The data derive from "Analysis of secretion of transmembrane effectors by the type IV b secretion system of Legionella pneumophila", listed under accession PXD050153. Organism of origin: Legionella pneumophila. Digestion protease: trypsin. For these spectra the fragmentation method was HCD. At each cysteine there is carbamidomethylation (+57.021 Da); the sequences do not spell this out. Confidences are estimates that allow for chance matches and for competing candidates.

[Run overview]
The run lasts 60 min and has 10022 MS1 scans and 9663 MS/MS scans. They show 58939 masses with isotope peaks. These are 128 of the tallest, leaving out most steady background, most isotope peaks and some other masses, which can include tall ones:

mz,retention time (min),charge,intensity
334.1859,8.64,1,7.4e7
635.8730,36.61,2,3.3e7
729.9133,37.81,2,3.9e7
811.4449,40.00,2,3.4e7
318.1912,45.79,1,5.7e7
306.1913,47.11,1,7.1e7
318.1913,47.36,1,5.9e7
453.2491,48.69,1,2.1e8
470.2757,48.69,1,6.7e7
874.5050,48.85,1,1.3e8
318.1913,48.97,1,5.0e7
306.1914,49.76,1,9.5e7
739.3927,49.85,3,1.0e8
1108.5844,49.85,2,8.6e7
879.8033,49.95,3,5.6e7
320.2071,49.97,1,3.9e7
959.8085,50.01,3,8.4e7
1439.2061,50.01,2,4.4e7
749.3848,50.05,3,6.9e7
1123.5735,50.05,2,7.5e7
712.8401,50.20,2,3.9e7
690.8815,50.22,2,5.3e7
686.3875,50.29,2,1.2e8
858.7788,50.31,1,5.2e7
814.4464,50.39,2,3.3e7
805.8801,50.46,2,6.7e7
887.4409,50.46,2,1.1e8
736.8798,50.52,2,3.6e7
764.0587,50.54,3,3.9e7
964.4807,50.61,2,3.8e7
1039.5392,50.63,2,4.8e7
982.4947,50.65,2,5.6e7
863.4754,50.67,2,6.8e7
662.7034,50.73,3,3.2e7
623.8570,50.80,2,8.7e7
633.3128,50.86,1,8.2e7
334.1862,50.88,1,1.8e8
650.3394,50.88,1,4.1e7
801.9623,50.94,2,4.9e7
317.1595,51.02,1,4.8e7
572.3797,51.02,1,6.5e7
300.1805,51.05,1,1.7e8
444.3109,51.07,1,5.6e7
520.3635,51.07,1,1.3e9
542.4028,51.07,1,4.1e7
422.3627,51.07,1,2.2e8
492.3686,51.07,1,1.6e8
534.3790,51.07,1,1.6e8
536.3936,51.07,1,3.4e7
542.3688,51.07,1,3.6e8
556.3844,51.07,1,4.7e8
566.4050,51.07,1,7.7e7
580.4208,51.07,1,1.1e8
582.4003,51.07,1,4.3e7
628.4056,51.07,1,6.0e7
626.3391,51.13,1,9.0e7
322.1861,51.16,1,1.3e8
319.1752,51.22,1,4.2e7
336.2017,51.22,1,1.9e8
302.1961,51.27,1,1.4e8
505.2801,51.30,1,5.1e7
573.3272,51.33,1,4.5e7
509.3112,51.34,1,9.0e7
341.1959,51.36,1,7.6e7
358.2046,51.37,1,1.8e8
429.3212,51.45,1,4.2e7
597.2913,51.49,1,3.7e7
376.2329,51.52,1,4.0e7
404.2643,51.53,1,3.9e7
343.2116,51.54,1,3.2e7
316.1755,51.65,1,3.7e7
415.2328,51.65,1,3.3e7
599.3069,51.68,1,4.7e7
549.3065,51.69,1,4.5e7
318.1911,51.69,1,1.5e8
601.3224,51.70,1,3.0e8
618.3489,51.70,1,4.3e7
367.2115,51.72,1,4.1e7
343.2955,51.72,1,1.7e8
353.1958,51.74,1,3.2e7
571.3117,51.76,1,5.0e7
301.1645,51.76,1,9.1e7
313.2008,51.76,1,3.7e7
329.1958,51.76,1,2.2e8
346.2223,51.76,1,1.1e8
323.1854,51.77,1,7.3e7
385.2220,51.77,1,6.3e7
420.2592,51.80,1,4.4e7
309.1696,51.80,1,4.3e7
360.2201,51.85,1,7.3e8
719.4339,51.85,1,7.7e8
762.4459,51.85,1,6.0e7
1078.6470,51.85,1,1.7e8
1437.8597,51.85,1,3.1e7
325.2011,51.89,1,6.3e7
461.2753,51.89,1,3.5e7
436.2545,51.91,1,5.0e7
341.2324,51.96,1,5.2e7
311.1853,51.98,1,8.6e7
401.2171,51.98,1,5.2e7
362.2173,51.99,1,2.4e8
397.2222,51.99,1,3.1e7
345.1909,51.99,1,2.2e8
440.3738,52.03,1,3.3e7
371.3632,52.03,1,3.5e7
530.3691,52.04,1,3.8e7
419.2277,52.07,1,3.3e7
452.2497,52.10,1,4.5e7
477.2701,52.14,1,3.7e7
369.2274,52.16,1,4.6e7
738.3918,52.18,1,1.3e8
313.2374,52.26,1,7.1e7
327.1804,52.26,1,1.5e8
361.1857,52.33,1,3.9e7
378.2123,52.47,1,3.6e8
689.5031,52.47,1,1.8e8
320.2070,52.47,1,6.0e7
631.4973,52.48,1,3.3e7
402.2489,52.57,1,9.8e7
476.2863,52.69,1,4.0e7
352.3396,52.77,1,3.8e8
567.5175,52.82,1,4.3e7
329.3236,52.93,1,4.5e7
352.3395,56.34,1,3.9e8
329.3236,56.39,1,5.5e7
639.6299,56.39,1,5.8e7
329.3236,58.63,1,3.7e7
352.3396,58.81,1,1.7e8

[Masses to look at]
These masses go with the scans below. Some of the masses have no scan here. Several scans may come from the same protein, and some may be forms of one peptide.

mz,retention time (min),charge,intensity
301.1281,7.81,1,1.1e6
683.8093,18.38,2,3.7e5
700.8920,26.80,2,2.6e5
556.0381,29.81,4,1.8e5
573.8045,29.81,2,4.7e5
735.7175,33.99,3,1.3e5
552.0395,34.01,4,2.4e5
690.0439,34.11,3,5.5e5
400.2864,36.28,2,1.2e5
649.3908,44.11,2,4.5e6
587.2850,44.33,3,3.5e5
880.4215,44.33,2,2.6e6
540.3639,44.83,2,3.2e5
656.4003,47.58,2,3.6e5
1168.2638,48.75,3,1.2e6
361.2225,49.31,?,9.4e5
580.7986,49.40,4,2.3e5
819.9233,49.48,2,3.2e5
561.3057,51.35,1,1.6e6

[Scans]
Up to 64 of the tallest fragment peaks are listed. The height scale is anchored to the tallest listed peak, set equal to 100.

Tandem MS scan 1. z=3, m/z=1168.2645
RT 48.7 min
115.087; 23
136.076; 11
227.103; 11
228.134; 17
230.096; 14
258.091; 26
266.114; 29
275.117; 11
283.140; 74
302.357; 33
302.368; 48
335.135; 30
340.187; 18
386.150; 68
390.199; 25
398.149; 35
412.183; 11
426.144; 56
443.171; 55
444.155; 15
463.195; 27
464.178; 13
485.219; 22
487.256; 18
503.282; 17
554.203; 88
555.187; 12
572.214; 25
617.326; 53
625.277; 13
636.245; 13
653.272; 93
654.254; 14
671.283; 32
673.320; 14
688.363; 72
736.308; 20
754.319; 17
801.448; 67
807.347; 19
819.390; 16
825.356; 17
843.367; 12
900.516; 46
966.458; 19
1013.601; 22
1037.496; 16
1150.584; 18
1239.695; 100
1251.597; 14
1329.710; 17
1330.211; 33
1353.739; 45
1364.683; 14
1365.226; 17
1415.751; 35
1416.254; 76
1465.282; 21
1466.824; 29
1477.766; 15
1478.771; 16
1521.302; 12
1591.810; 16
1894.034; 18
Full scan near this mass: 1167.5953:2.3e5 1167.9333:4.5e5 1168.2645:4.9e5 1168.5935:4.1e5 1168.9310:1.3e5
Match: EGPCQVTAGDIQLTHGQEIINPELVIANLNEK via the M+2 peak
Confidence: almost certain, 99%
Close rivals: n/a
Protein: DNA-directed RNA polymerase subunit alpha (rpoA, Q5ZYL8)
Matched peaks: int. PE = 227.103 | int. QV = 228.134 | int. PC-CO = 230.096 | int. PC = 258.091 | b3-H2O = 266.114 | int. PEL = 340.187 | int. PCQ = 386.150 | y3 = 390.199 | b4-H2O = 426.144 | int. GPCQ = 443.171 | b4 = 444.155 | int. PCQV = 485.219 | y4 = 503.282 | b5-H2O = 554.203 | b5-NH3 = 555.187 | b5 = 572.214 | y5 = 617.326 | b6-H2O = 653.272 | b6-NH3 = 654.254 | b6 = 671.283 | y6 = 688.363 | b7-H2O = 754.319 | y7 = 801.448 | b8-H2O = 825.356 | b8 = 843.367 | y8 = 900.516 | y9 = 1013.601 | y11 = 1239.695 | y24++ = 1329.710 | y24++ isotope = 1330.211 | y12 = 1353.739 | y25++ = 1365.226 | y26++ = 1415.751 | y26++ isotope = 1416.254 | y27++ = 1465.282 | y13 = 1466.824 | y17 = 1894.034

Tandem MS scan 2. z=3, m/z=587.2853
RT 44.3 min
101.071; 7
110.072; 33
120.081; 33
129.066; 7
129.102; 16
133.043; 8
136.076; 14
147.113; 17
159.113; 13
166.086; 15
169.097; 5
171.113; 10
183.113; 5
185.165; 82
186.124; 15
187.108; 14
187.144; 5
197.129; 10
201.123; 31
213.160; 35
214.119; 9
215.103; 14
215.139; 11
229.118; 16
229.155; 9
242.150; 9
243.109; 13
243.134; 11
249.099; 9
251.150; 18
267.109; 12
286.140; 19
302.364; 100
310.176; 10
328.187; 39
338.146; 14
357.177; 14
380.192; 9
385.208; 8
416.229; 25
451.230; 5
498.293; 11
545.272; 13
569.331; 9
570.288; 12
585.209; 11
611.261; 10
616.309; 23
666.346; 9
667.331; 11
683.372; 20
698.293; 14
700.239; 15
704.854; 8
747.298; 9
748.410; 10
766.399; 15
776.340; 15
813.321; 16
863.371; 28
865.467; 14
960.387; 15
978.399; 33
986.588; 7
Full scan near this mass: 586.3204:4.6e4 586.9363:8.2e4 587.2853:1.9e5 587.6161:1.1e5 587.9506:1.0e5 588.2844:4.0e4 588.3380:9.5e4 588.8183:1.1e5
Match: VIDLGANVDSCAEHLF
Confidence: almost certain, 99%
Close rivals: n/a
Protein: Phosphate acyltransferase (plsX, Q5ZVP8)
Matched peaks: int. GA-CO = 101.071 | H immonium = 110.072 | F immonium = 120.081 | int. GA = 129.066 | C(cam) immonium = 133.043 | y1 = 166.086 | int. LG = 171.113 | a2 = 185.165 | int. NV-CO = 186.124 | int. VD-CO = 187.108 | int. ID-CO = 201.123 | b2 = 213.160 | int. NV = 214.119 | int. VD = 215.103 | int. ID = 229.118 | int. LGA = 242.150 | int. GAN = 243.109 | int. EH-H2O = 249.099 | int. HL = 251.150 | int. EH = 267.109 | int. DLG = 286.140 | b3-H2O = 310.176 | b3 = 328.187 | int. AEH = 338.146 | int. DLGA = 357.177 | int. EHL = 380.192 | y3 = 416.229 | int. AEHL = 451.230 | b5 = 498.293 | y4 = 545.272 | b6 = 569.331 | y5 = 616.309 | b7-NH3 = 666.346 | b7 = 683.372 | y6 = 776.340 | y7 = 863.371 | y8-H2O = 960.387 | y8 = 978.399

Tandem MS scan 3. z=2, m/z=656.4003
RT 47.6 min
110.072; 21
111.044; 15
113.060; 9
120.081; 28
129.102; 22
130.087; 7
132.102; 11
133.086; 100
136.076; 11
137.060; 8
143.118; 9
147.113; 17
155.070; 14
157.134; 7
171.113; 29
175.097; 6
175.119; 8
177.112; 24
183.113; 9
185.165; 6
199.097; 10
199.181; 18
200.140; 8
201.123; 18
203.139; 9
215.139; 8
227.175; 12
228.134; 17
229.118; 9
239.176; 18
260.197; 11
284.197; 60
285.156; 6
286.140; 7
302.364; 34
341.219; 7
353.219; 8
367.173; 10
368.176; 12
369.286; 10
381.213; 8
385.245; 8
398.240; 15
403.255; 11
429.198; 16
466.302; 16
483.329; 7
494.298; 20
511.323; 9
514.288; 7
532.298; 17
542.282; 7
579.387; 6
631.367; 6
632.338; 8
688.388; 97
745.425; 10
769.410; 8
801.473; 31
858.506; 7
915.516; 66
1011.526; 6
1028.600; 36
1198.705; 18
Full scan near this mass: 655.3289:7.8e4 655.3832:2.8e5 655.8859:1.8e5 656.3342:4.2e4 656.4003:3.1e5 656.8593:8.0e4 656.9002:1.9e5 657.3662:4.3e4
Match: IGLLNIGVEE(me)IK
Confidence: highly likely, 90%
Close rivals: n/a
Protein: Phosphate acyltransferase (plsX, Q5ZVP8)
Matched peaks: y1-H2O = 129.102 | y1-NH3 = 130.087 | a2 = 143.118 | y1 = 147.113 | b2 = 171.113 | int. LL-CO = 199.181 | int. LN-CO = 200.140 | int. VE-CO = 201.123 | int. LL = 227.175 | int. LN = 228.134 | int. VE = 229.118 | y2 = 260.197 | b3 = 284.197 | int. NIG = 285.156 | int. GVE = 286.140 | int. LLN = 341.219 | y3-H2O = 385.245 | int. GLLN = 398.240 | y3 = 403.255 | int. GVEE(me) = 429.198 | a5 = 483.329 | b5-NH3 = 494.298 | b5 = 511.323 | y4-H2O = 514.288 | y4 = 532.298 | y5 = 631.367 | y6 = 688.388 | y7 = 801.473 | y8 = 915.516 | y9 = 1028.600 | y11 = 1198.705

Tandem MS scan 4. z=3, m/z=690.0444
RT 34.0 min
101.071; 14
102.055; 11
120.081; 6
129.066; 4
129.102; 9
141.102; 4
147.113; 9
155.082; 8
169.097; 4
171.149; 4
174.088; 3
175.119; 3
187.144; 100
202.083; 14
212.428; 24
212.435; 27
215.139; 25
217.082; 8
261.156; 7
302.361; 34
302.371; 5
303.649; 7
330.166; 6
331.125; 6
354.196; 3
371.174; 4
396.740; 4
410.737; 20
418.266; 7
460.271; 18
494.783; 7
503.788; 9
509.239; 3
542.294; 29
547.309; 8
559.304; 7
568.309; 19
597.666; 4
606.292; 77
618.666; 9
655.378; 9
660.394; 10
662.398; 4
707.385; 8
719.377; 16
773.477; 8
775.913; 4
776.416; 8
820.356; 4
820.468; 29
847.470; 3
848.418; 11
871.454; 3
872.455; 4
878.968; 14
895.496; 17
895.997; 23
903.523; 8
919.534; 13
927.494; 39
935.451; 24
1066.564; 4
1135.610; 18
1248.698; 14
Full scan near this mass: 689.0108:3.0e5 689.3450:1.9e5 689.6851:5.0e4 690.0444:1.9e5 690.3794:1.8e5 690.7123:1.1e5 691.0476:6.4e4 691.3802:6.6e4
Match: TLPGIDRPAIVSELPTM(ox)GGK
Confidence: highly likely, 90%
Close rivals: n/a
Protein: Phosphate acyltransferase (plsX, Q5ZVP8)
Matched peaks: E immonium = 102.055 | y1-H2O = 129.102 | int. PA-CO = 141.102 | y1 = 147.113 | int. PG = 155.082 | int. PA = 169.097 | a2 = 187.144 | b2 = 215.139 | int. SE = 217.082 | y3 = 261.156 | y6++ = 303.649 | int. SEL = 330.166 | y5 = 509.239 | y6-CH4SO = 542.294 | y6 = 606.292 | y18+++ = 618.666 | y7-CH4SO = 655.378 | y7 = 719.377 | y8 = 848.418 | y9-CH4SO = 871.454 | y9-CH4SO isotope = 872.455 | y17++ = 878.968 | y18-CH4SO++ = 895.496 | y18-CH4SO++ isotope = 895.997 | y18++ = 927.494 | y9 = 935.451

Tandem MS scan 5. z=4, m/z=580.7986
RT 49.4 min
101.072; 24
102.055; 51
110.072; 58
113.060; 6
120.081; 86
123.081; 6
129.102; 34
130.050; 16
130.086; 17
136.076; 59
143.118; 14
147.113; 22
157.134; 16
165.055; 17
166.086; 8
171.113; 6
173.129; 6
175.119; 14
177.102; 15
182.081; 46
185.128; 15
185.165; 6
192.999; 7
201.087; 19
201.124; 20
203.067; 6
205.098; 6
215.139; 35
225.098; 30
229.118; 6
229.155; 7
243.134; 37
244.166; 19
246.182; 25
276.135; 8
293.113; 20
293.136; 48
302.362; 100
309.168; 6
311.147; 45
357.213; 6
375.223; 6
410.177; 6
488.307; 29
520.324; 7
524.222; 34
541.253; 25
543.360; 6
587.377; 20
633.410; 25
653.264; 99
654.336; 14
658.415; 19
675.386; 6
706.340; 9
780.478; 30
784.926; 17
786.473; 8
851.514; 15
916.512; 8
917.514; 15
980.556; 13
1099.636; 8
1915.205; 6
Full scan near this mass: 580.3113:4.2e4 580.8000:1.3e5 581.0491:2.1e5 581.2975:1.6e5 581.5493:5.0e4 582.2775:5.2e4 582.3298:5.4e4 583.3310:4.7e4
Match: SHGGANEVGFQHAIEQAVLEVK
Confidence: almost certain, 99%
Close rivals: n/a
Protein: Phosphate acyltransferase (plsX, Q5ZVP8)
Matched peaks: Q immonium = 101.072 | E immonium = 102.055 | H immonium = 110.072 | F immonium = 120.081 | y1-H2O = 129.102 | y1-NH3 = 130.086 | y1 = 147.113 | b2 = 225.098 | y2-NH3 = 229.155 | y2 = 246.182 | y3-H2O = 357.213 | y3 = 375.223 | b5 = 410.177 | y4 = 488.307 | b6 = 524.222 | y5 = 587.377 | b7 = 653.264 | y6 = 658.415 | y14++ = 784.926 | y7 = 786.473 | y10 = 1099.636

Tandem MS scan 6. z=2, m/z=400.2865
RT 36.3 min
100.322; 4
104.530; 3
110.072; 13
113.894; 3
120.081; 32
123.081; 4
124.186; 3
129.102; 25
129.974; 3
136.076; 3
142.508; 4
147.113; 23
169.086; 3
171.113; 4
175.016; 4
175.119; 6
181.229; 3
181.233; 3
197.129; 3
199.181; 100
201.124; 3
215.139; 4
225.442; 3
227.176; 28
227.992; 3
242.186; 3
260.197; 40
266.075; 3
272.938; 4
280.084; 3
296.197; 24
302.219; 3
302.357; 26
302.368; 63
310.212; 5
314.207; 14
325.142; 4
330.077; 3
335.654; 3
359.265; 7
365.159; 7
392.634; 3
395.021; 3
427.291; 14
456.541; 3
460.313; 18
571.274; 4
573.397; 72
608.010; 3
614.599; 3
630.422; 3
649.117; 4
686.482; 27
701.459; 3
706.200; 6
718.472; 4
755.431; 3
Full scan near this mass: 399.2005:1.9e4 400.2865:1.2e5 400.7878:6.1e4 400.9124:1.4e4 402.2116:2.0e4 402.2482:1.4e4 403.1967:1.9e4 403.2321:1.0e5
Match: LLLTVLK
Confidence: almost certain, 99%
Close rivals: n/a
Protein: Phosphate acyltransferase (plsX, Q5ZVP8)
Matched peaks: y1-H2O = 129.102 | y1 = 147.113 | int. LT-H2O = 197.129 | a2 = 199.181 | int. TV = 201.124 | int. LT = 215.139 | b2 = 227.176 | y2-H2O = 242.186 | y2 = 260.197 | int. LTV-H2O = 296.197 | int. LTV = 314.207 | y3 = 359.265 | int. LLTV = 427.291 | y4 = 460.313 | y5 = 573.397 | y6 = 686.482

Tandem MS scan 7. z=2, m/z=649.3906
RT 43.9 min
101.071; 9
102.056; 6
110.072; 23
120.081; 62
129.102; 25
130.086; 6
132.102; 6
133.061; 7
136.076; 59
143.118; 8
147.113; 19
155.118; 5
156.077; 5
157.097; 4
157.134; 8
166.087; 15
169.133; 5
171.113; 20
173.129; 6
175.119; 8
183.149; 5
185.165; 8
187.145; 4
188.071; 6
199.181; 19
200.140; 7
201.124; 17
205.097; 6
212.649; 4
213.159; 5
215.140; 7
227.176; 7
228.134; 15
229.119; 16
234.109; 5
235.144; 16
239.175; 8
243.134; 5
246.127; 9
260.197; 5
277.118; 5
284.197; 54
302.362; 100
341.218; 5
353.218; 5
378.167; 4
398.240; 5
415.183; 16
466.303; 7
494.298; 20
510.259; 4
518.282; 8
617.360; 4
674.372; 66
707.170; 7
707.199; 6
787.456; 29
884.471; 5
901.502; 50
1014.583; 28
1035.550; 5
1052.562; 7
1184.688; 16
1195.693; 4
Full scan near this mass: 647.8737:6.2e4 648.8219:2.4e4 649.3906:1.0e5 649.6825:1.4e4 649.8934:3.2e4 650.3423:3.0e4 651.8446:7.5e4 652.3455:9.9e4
Relative to scan 3, the neutral mass is about 14.02 Da lighter. The peaks in common include scan 3's b2, b3, y1 and y2. Shifted by that mass: scan 3's y4 to 518.282, y6 to 674.372, y7 to 787.456, y8 to 901.502, y9 to 1014.583.
Match: IGLLNIGVEEIK
Confidence: almost certain, 99%
Close rivals: n/a
Protein: Phosphate acyltransferase (plsX, Q5ZVP8)
Matched peaks: E immonium = 102.056 | y1-H2O = 129.102 | y1-NH3 = 130.086 | a2 = 143.118 | y1 = 147.113 | b2 = 171.113 | y2 = 260.197 | b3 = 284.197 | int. LLN = 341.218 | int. GLLN = 398.240 | int. GVEE = 415.183 | b5-NH3 = 494.298 | y4 = 518.282 | y6 = 674.372 | y7 = 787.456 | y8-NH3 = 884.471 | y8 = 901.502 | y9 = 1014.583 | y11 = 1184.688

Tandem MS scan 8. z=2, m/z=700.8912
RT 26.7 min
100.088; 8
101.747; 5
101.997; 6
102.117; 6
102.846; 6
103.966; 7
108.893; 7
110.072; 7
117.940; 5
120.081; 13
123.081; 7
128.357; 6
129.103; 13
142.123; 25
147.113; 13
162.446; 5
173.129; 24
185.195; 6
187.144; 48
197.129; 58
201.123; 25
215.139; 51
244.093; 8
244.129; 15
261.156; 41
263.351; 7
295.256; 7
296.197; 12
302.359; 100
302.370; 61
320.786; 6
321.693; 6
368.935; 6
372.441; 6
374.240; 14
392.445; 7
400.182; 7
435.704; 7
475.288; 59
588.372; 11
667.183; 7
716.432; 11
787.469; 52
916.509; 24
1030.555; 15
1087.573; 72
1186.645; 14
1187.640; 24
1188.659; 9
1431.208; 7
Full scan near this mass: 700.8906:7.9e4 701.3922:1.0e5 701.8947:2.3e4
Match: LTVGNEAQITLNK
Confidence: almost certain, 99%
Close rivals: n/a
Protein: DNA-directed RNA polymerase subunit alpha (rpoA, Q5ZYL8)
Matched peaks: y1-H2O = 129.103 | y1 = 147.113 | int. TV-CO = 173.129 | a2 = 187.144 | b2-H2O = 197.129 | int. TV = 201.123 | b2 = 215.139 | int. NE = 244.093 | y2-NH3 = 244.129 | y2 = 261.156 | b3-H2O = 296.197 | y3 = 374.240 | int. VGNE = 400.182 | y4 = 475.288 | y5 = 588.372 | y6 = 716.432 | y7 = 787.469 | y8 = 916.509 | y9 = 1030.555 | y10 = 1087.573 | y11 = 1186.645

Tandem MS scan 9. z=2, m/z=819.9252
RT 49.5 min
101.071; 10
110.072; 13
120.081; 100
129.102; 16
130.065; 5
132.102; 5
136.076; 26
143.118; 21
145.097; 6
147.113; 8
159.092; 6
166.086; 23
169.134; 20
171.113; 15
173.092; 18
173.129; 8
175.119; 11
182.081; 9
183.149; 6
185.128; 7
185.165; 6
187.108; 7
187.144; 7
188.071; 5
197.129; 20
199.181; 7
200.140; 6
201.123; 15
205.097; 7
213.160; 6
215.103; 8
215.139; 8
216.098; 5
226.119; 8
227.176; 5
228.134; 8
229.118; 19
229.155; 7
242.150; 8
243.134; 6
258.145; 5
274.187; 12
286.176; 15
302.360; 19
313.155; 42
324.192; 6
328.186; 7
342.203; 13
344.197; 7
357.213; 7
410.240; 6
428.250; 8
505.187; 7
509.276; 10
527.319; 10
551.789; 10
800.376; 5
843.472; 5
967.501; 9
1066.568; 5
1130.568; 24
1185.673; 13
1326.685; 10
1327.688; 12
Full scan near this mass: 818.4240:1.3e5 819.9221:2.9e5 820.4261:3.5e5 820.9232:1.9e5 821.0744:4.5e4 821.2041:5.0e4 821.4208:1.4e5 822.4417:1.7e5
Match: no peptide assigned

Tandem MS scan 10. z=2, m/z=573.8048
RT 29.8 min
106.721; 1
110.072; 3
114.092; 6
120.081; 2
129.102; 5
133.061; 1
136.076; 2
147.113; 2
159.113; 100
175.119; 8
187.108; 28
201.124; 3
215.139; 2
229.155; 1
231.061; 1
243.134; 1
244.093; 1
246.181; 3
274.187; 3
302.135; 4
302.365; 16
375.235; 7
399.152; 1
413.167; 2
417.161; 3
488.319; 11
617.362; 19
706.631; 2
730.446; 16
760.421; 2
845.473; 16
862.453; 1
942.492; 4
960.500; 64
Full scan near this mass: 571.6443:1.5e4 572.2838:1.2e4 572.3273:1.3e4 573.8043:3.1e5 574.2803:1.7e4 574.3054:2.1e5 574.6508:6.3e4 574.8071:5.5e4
Match: SVDDLELTVR
Confidence: almost certain, 99%
Close rivals: n/a
Protein: DNA-directed RNA polymerase subunit alpha (rpoA, Q5ZYL8)
Matched peaks: a2 = 159.113 | y1 = 175.119 | b2 = 187.108 | int. TV = 201.124 | int. LT = 215.139 | int. DD = 231.061 | int. LE = 243.134 | y2 = 274.187 | b3 = 302.135 | y3 = 375.235 | b4-H2O = 399.152 | b4 = 417.161 | y4 = 488.319 | y5 = 617.362 | y6 = 730.446 | y7 = 845.473 | y8-H2O = 942.492 | y8 = 960.500

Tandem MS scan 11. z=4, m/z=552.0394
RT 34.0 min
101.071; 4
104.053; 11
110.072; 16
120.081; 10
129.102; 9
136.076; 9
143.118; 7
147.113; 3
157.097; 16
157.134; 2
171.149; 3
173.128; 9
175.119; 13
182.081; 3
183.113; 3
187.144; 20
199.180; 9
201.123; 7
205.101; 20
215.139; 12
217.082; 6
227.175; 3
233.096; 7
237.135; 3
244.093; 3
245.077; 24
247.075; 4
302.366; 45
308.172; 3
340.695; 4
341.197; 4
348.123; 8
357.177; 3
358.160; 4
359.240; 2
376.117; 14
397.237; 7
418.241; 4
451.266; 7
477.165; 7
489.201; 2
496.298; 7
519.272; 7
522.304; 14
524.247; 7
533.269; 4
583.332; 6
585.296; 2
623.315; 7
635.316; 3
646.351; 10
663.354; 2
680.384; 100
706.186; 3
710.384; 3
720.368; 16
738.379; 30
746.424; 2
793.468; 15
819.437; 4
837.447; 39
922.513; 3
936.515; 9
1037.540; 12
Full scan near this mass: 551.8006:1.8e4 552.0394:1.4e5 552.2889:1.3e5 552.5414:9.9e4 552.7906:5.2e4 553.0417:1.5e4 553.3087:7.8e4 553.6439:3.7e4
Match: TIVHASEVVTMDELPSHALR
Confidence: almost certain, 99%
Close rivals: n/a
Protein: Phosphate acyltransferase (plsX, Q5ZVP8)
Matched peaks: M immonium = 104.053 | H immonium = 110.072 | int. VT-CO = 173.128 | y1 = 175.119 | int. VT-H2O = 183.113 | a2 = 187.144 | int. VT = 201.123 | int. TM-CO = 205.101 | b2 = 215.139 | int. SE = 217.082 | int. TM = 233.096 | int. VH = 237.135 | int. DE = 245.077 | int. MD = 247.075 | y8+++ = 308.172 | y6++ = 340.695 | int. TMD = 348.123 | int. DEL = 358.160 | y3 = 359.240 | int. MDE = 376.117 | y7++ = 397.237 | b4 = 451.266 | int. TMDE = 477.165 | int. MDEL = 489.201 | y4 = 496.298 | y9++ = 519.272 | b5 = 522.304 | y5 = 583.332 | y11++ = 635.316 | y6-NH3 = 663.354 | y6 = 680.384 | a7 = 710.384 | b7-H2O = 720.368 | b7 = 738.379 | y7 = 793.468 | b8-H2O = 819.437 | b8 = 837.447 | y8 = 922.513 | b9 = 936.515 | y9 = 1037.540

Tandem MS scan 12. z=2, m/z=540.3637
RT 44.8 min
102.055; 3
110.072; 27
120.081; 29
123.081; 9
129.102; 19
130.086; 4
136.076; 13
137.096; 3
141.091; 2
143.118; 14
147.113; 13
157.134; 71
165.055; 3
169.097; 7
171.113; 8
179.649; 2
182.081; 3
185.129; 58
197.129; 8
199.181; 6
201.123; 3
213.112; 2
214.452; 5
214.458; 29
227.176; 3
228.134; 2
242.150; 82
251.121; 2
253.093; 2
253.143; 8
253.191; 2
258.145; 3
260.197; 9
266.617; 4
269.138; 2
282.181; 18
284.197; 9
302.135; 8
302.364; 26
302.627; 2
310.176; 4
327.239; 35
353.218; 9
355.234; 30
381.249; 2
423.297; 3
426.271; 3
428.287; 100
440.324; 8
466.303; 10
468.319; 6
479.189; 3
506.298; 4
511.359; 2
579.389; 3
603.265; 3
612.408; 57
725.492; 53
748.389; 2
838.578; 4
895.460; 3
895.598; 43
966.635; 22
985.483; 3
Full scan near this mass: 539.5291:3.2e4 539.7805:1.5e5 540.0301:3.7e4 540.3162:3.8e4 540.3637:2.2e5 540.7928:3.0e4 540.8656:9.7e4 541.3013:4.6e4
Match: IAGLIALPALK
Confidence: almost certain, 99%
Close rivals: n/a
Protein: Phosphate acyltransferase (plsX, Q5ZVP8)
Matched peaks: y1-H2O = 129.102 | y1-NH3 = 130.086 | int. GL-CO = 143.118 | y1 = 147.113 | a2 = 157.134 | int. PA = 169.097 | int. GL = 171.113 | b2 = 185.129 | int. LI-CO = 199.181 | int. LI = 227.176 | b3 = 242.150 | y2 = 260.197 | int. ALP = 282.181 | int. GLI = 284.197 | a4 = 327.239 | int. ALPA = 353.218 | b4 = 355.234 | y4 = 428.287 | a5 = 440.324 | b5 = 468.319 | y6 = 612.408 | y7 = 725.492 | y8 = 838.578 | y9 = 895.598 | y10 = 966.635

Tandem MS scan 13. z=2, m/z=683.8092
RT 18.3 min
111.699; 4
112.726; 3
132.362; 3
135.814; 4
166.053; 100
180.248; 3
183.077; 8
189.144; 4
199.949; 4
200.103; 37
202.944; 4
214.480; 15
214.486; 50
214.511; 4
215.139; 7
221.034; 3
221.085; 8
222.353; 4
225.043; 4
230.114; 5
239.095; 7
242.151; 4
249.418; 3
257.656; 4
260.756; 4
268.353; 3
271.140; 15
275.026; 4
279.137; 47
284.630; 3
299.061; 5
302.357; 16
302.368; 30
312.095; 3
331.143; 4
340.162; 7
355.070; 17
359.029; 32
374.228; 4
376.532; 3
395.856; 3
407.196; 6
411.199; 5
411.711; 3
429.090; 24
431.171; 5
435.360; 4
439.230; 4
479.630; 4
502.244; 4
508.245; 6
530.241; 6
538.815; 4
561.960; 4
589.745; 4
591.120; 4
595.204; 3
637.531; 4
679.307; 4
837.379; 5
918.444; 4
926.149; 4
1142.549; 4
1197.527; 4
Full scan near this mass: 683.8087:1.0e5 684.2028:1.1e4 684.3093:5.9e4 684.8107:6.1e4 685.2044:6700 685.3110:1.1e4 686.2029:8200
Match: AQACVSAGNTGALM(ox)
Confidence: almost certain, 99%
Close rivals: n/a
Protein: Phosphate acyltransferase (plsX, Q5ZVP8)
Matched peaks: y1 = 166.053 | b2-NH3 = 183.077 | b2 = 200.103 | y2-CH4SO = 215.139 | int. TGA = 230.114 | int. GAL = 242.151 | b3 = 271.140 | y2 = 279.137 | int. ACV = 331.143 | y4 = 407.196 | b4 = 431.171 | a5 = 502.244 | y5 = 508.245 | b5 = 530.241 | y7 = 679.307 | y9 = 837.379 | y10-H2O = 918.444

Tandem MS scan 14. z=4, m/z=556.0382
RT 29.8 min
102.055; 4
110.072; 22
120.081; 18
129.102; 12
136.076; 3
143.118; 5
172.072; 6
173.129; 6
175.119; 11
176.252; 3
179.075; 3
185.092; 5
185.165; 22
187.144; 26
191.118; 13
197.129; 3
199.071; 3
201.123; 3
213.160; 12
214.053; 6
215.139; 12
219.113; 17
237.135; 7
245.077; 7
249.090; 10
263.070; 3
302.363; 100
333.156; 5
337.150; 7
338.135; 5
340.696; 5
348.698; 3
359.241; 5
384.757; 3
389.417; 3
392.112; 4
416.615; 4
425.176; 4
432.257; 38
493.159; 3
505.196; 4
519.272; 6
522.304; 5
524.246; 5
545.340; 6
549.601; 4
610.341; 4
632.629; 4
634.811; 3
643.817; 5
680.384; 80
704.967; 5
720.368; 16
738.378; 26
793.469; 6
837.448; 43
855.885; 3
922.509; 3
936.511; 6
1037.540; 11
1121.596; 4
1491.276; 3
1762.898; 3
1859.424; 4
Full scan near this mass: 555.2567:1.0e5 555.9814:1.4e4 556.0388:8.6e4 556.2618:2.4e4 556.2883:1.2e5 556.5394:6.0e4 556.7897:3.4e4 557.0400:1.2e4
Relative to scan 11, the neutral mass is about 16.00 Da heavier. The peaks in common include that scan's y1, y3, y6, y6++, y7, y8, y9 and y9++.
Match: TIVHASEVVTM(ox)DELPSHALR
Confidence: almost certain, 99%
Close rivals: n/a
Protein: Phosphate acyltransferase (plsX, Q5ZVP8)
Matched peaks: E immonium = 102.055 | H immonium = 110.072 | int. VT-CO = 173.129 | y1 = 175.119 | int. PS = 185.092 | int. IV-CO = 185.165 | a2 = 187.144 | b2-H2O = 197.129 | int. VT = 201.123 | int. IV = 213.160 | b2 = 215.139 | int. VH = 237.135 | int. DE = 245.077 | int. TM(ox) = 249.090 | int. M(ox)D = 263.070 | y6++ = 340.696 | y3 = 359.241 | int. M(ox)DE = 392.112 | int. HASE = 425.176 | int. TM(ox)DE = 493.159 | int. M(ox)DEL = 505.196 | y9++ = 519.272 | b5 = 522.304 | y6 = 680.384 | b7-H2O = 720.368 | b7 = 738.378 | y7 = 793.469 | b8 = 837.448 | y8 = 922.509 | b9 = 936.511 | y9 = 1037.540

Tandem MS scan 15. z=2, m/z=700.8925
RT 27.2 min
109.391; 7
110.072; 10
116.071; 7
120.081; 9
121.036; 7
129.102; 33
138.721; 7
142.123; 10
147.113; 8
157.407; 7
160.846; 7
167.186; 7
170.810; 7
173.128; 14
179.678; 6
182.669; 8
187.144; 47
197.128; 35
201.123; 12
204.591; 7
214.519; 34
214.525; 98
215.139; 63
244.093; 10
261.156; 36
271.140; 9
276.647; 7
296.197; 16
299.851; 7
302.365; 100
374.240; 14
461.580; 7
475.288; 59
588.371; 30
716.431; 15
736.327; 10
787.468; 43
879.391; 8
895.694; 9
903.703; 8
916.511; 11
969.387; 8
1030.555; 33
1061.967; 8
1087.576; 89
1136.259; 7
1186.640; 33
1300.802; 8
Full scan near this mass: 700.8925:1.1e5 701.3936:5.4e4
Same precursor as scan 8. The peaks in common include scan 8's y4, y5, y6, y7, y8, y9, y10 and y11.
Match: LTVGNEAQITLNK
Confidence: almost certain, 99%
Close rivals: n/a
Protein: DNA-directed RNA polymerase subunit alpha (rpoA, Q5ZYL8)
Matched peaks: y1-H2O = 129.102 | y1 = 147.113 | int. TV-CO = 173.128 | a2 = 187.144 | b2-H2O = 197.128 | int. TV = 201.123 | b2 = 215.139 | int. NE = 244.093 | y2 = 261.156 | int. VGN = 271.140 | b3-H2O = 296.197 | y3 = 374.240 | y4 = 475.288 | y5 = 588.371 | y6 = 716.431 | y7 = 787.468 | y8 = 916.511 | y9 = 1030.555 | y10 = 1087.576 | y11 = 1186.640

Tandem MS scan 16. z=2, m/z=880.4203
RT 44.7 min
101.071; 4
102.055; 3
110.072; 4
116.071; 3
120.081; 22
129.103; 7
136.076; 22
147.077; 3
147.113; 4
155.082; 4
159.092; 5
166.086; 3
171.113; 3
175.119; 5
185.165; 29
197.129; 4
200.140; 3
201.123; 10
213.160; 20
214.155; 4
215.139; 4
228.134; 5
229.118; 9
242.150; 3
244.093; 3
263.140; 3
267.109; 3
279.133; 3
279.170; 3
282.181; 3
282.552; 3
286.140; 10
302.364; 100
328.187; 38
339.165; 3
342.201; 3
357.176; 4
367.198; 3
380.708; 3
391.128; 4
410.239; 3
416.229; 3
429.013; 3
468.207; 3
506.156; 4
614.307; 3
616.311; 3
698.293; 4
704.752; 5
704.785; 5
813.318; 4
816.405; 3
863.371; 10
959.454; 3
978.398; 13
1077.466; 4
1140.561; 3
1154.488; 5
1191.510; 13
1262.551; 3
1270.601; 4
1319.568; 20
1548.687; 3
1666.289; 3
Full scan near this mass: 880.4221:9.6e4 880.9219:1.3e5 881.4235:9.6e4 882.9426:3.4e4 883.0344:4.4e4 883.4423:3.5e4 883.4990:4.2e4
Same neutral mass as scan 2, at another charge and at about the same time. The peaks in common include scan 2's b2, b3, y1, y3, y5, y7 and y8.
Match: VIDLGANVDSCAEHLF
Confidence: almost certain, 99%
Close rivals: n/a
Protein: Phosphate acyltransferase (plsX, Q5ZVP8)
Matched peaks: E immonium = 102.055 | H immonium = 110.072 | F immonium = 120.081 | y1 = 166.086 | a2 = 185.165 | b2 = 213.160 | int. LGA = 242.150 | y2 = 279.170 | int. DLG = 286.140 | b3 = 328.187 | int. IDL = 342.201 | int. DLGA = 357.176 | y3 = 416.229 | y5 = 616.311 | y7 = 863.371 | y8 = 978.398 | y9 = 1077.466 | y10 = 1191.510 | y11 = 1262.551 | y12 = 1319.568

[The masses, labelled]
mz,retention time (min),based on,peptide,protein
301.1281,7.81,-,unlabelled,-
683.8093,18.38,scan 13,AQACVSAGNTGALM(ox),plsX
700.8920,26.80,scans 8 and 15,LTVGNEAQITLNK,rpoA
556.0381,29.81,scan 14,TIVHASEVVTM(ox)DELPSHALR,plsX
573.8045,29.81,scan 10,SVDDLELTVR,rpoA
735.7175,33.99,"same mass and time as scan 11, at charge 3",TIVHASEVVTMDELPSHALR,plsX
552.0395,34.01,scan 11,TIVHASEVVTMDELPSHALR,plsX
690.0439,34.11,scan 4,TLPGIDRPAIVSELPTM(ox)GGK,plsX
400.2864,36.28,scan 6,LLLTVLK,plsX
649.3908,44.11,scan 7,IGLLNIGVEEIK,plsX
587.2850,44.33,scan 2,VIDLGANVDSCAEHLF,plsX
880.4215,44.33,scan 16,VIDLGANVDSCAEHLF,plsX
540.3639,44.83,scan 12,IAGLIALPALK,plsX
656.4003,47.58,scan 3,IGLLNIGVEE(me)IK,plsX
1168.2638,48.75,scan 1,EGPCQVTAGDIQLTHGQEIINPELVIANLNEK via the M+2 peak,rpoA
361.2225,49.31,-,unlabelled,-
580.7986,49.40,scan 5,SHGGANEVGFQHAIEQAVLEVK,plsX
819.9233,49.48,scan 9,unlabelled,-
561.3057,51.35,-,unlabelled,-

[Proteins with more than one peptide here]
- Scans 1, 8, 10 and 15: 3 peptides of DNA-directed RNA polymerase subunit alpha (rpoA, Q5ZYL8). These scans cover residues 92-136 and 258-267 of its 330 residues.
- Scans 2, 3, 4, 5, 6, 7, 11, 12, 13, 14 and 16: 8 peptides of Phosphate acyltransferase (plsX, Q5ZVP8). These scans cover residues 61-80, 99-112, 121-140, 143-158, 179-190, 247-253, 264-274 and 300-321 of its 342 residues.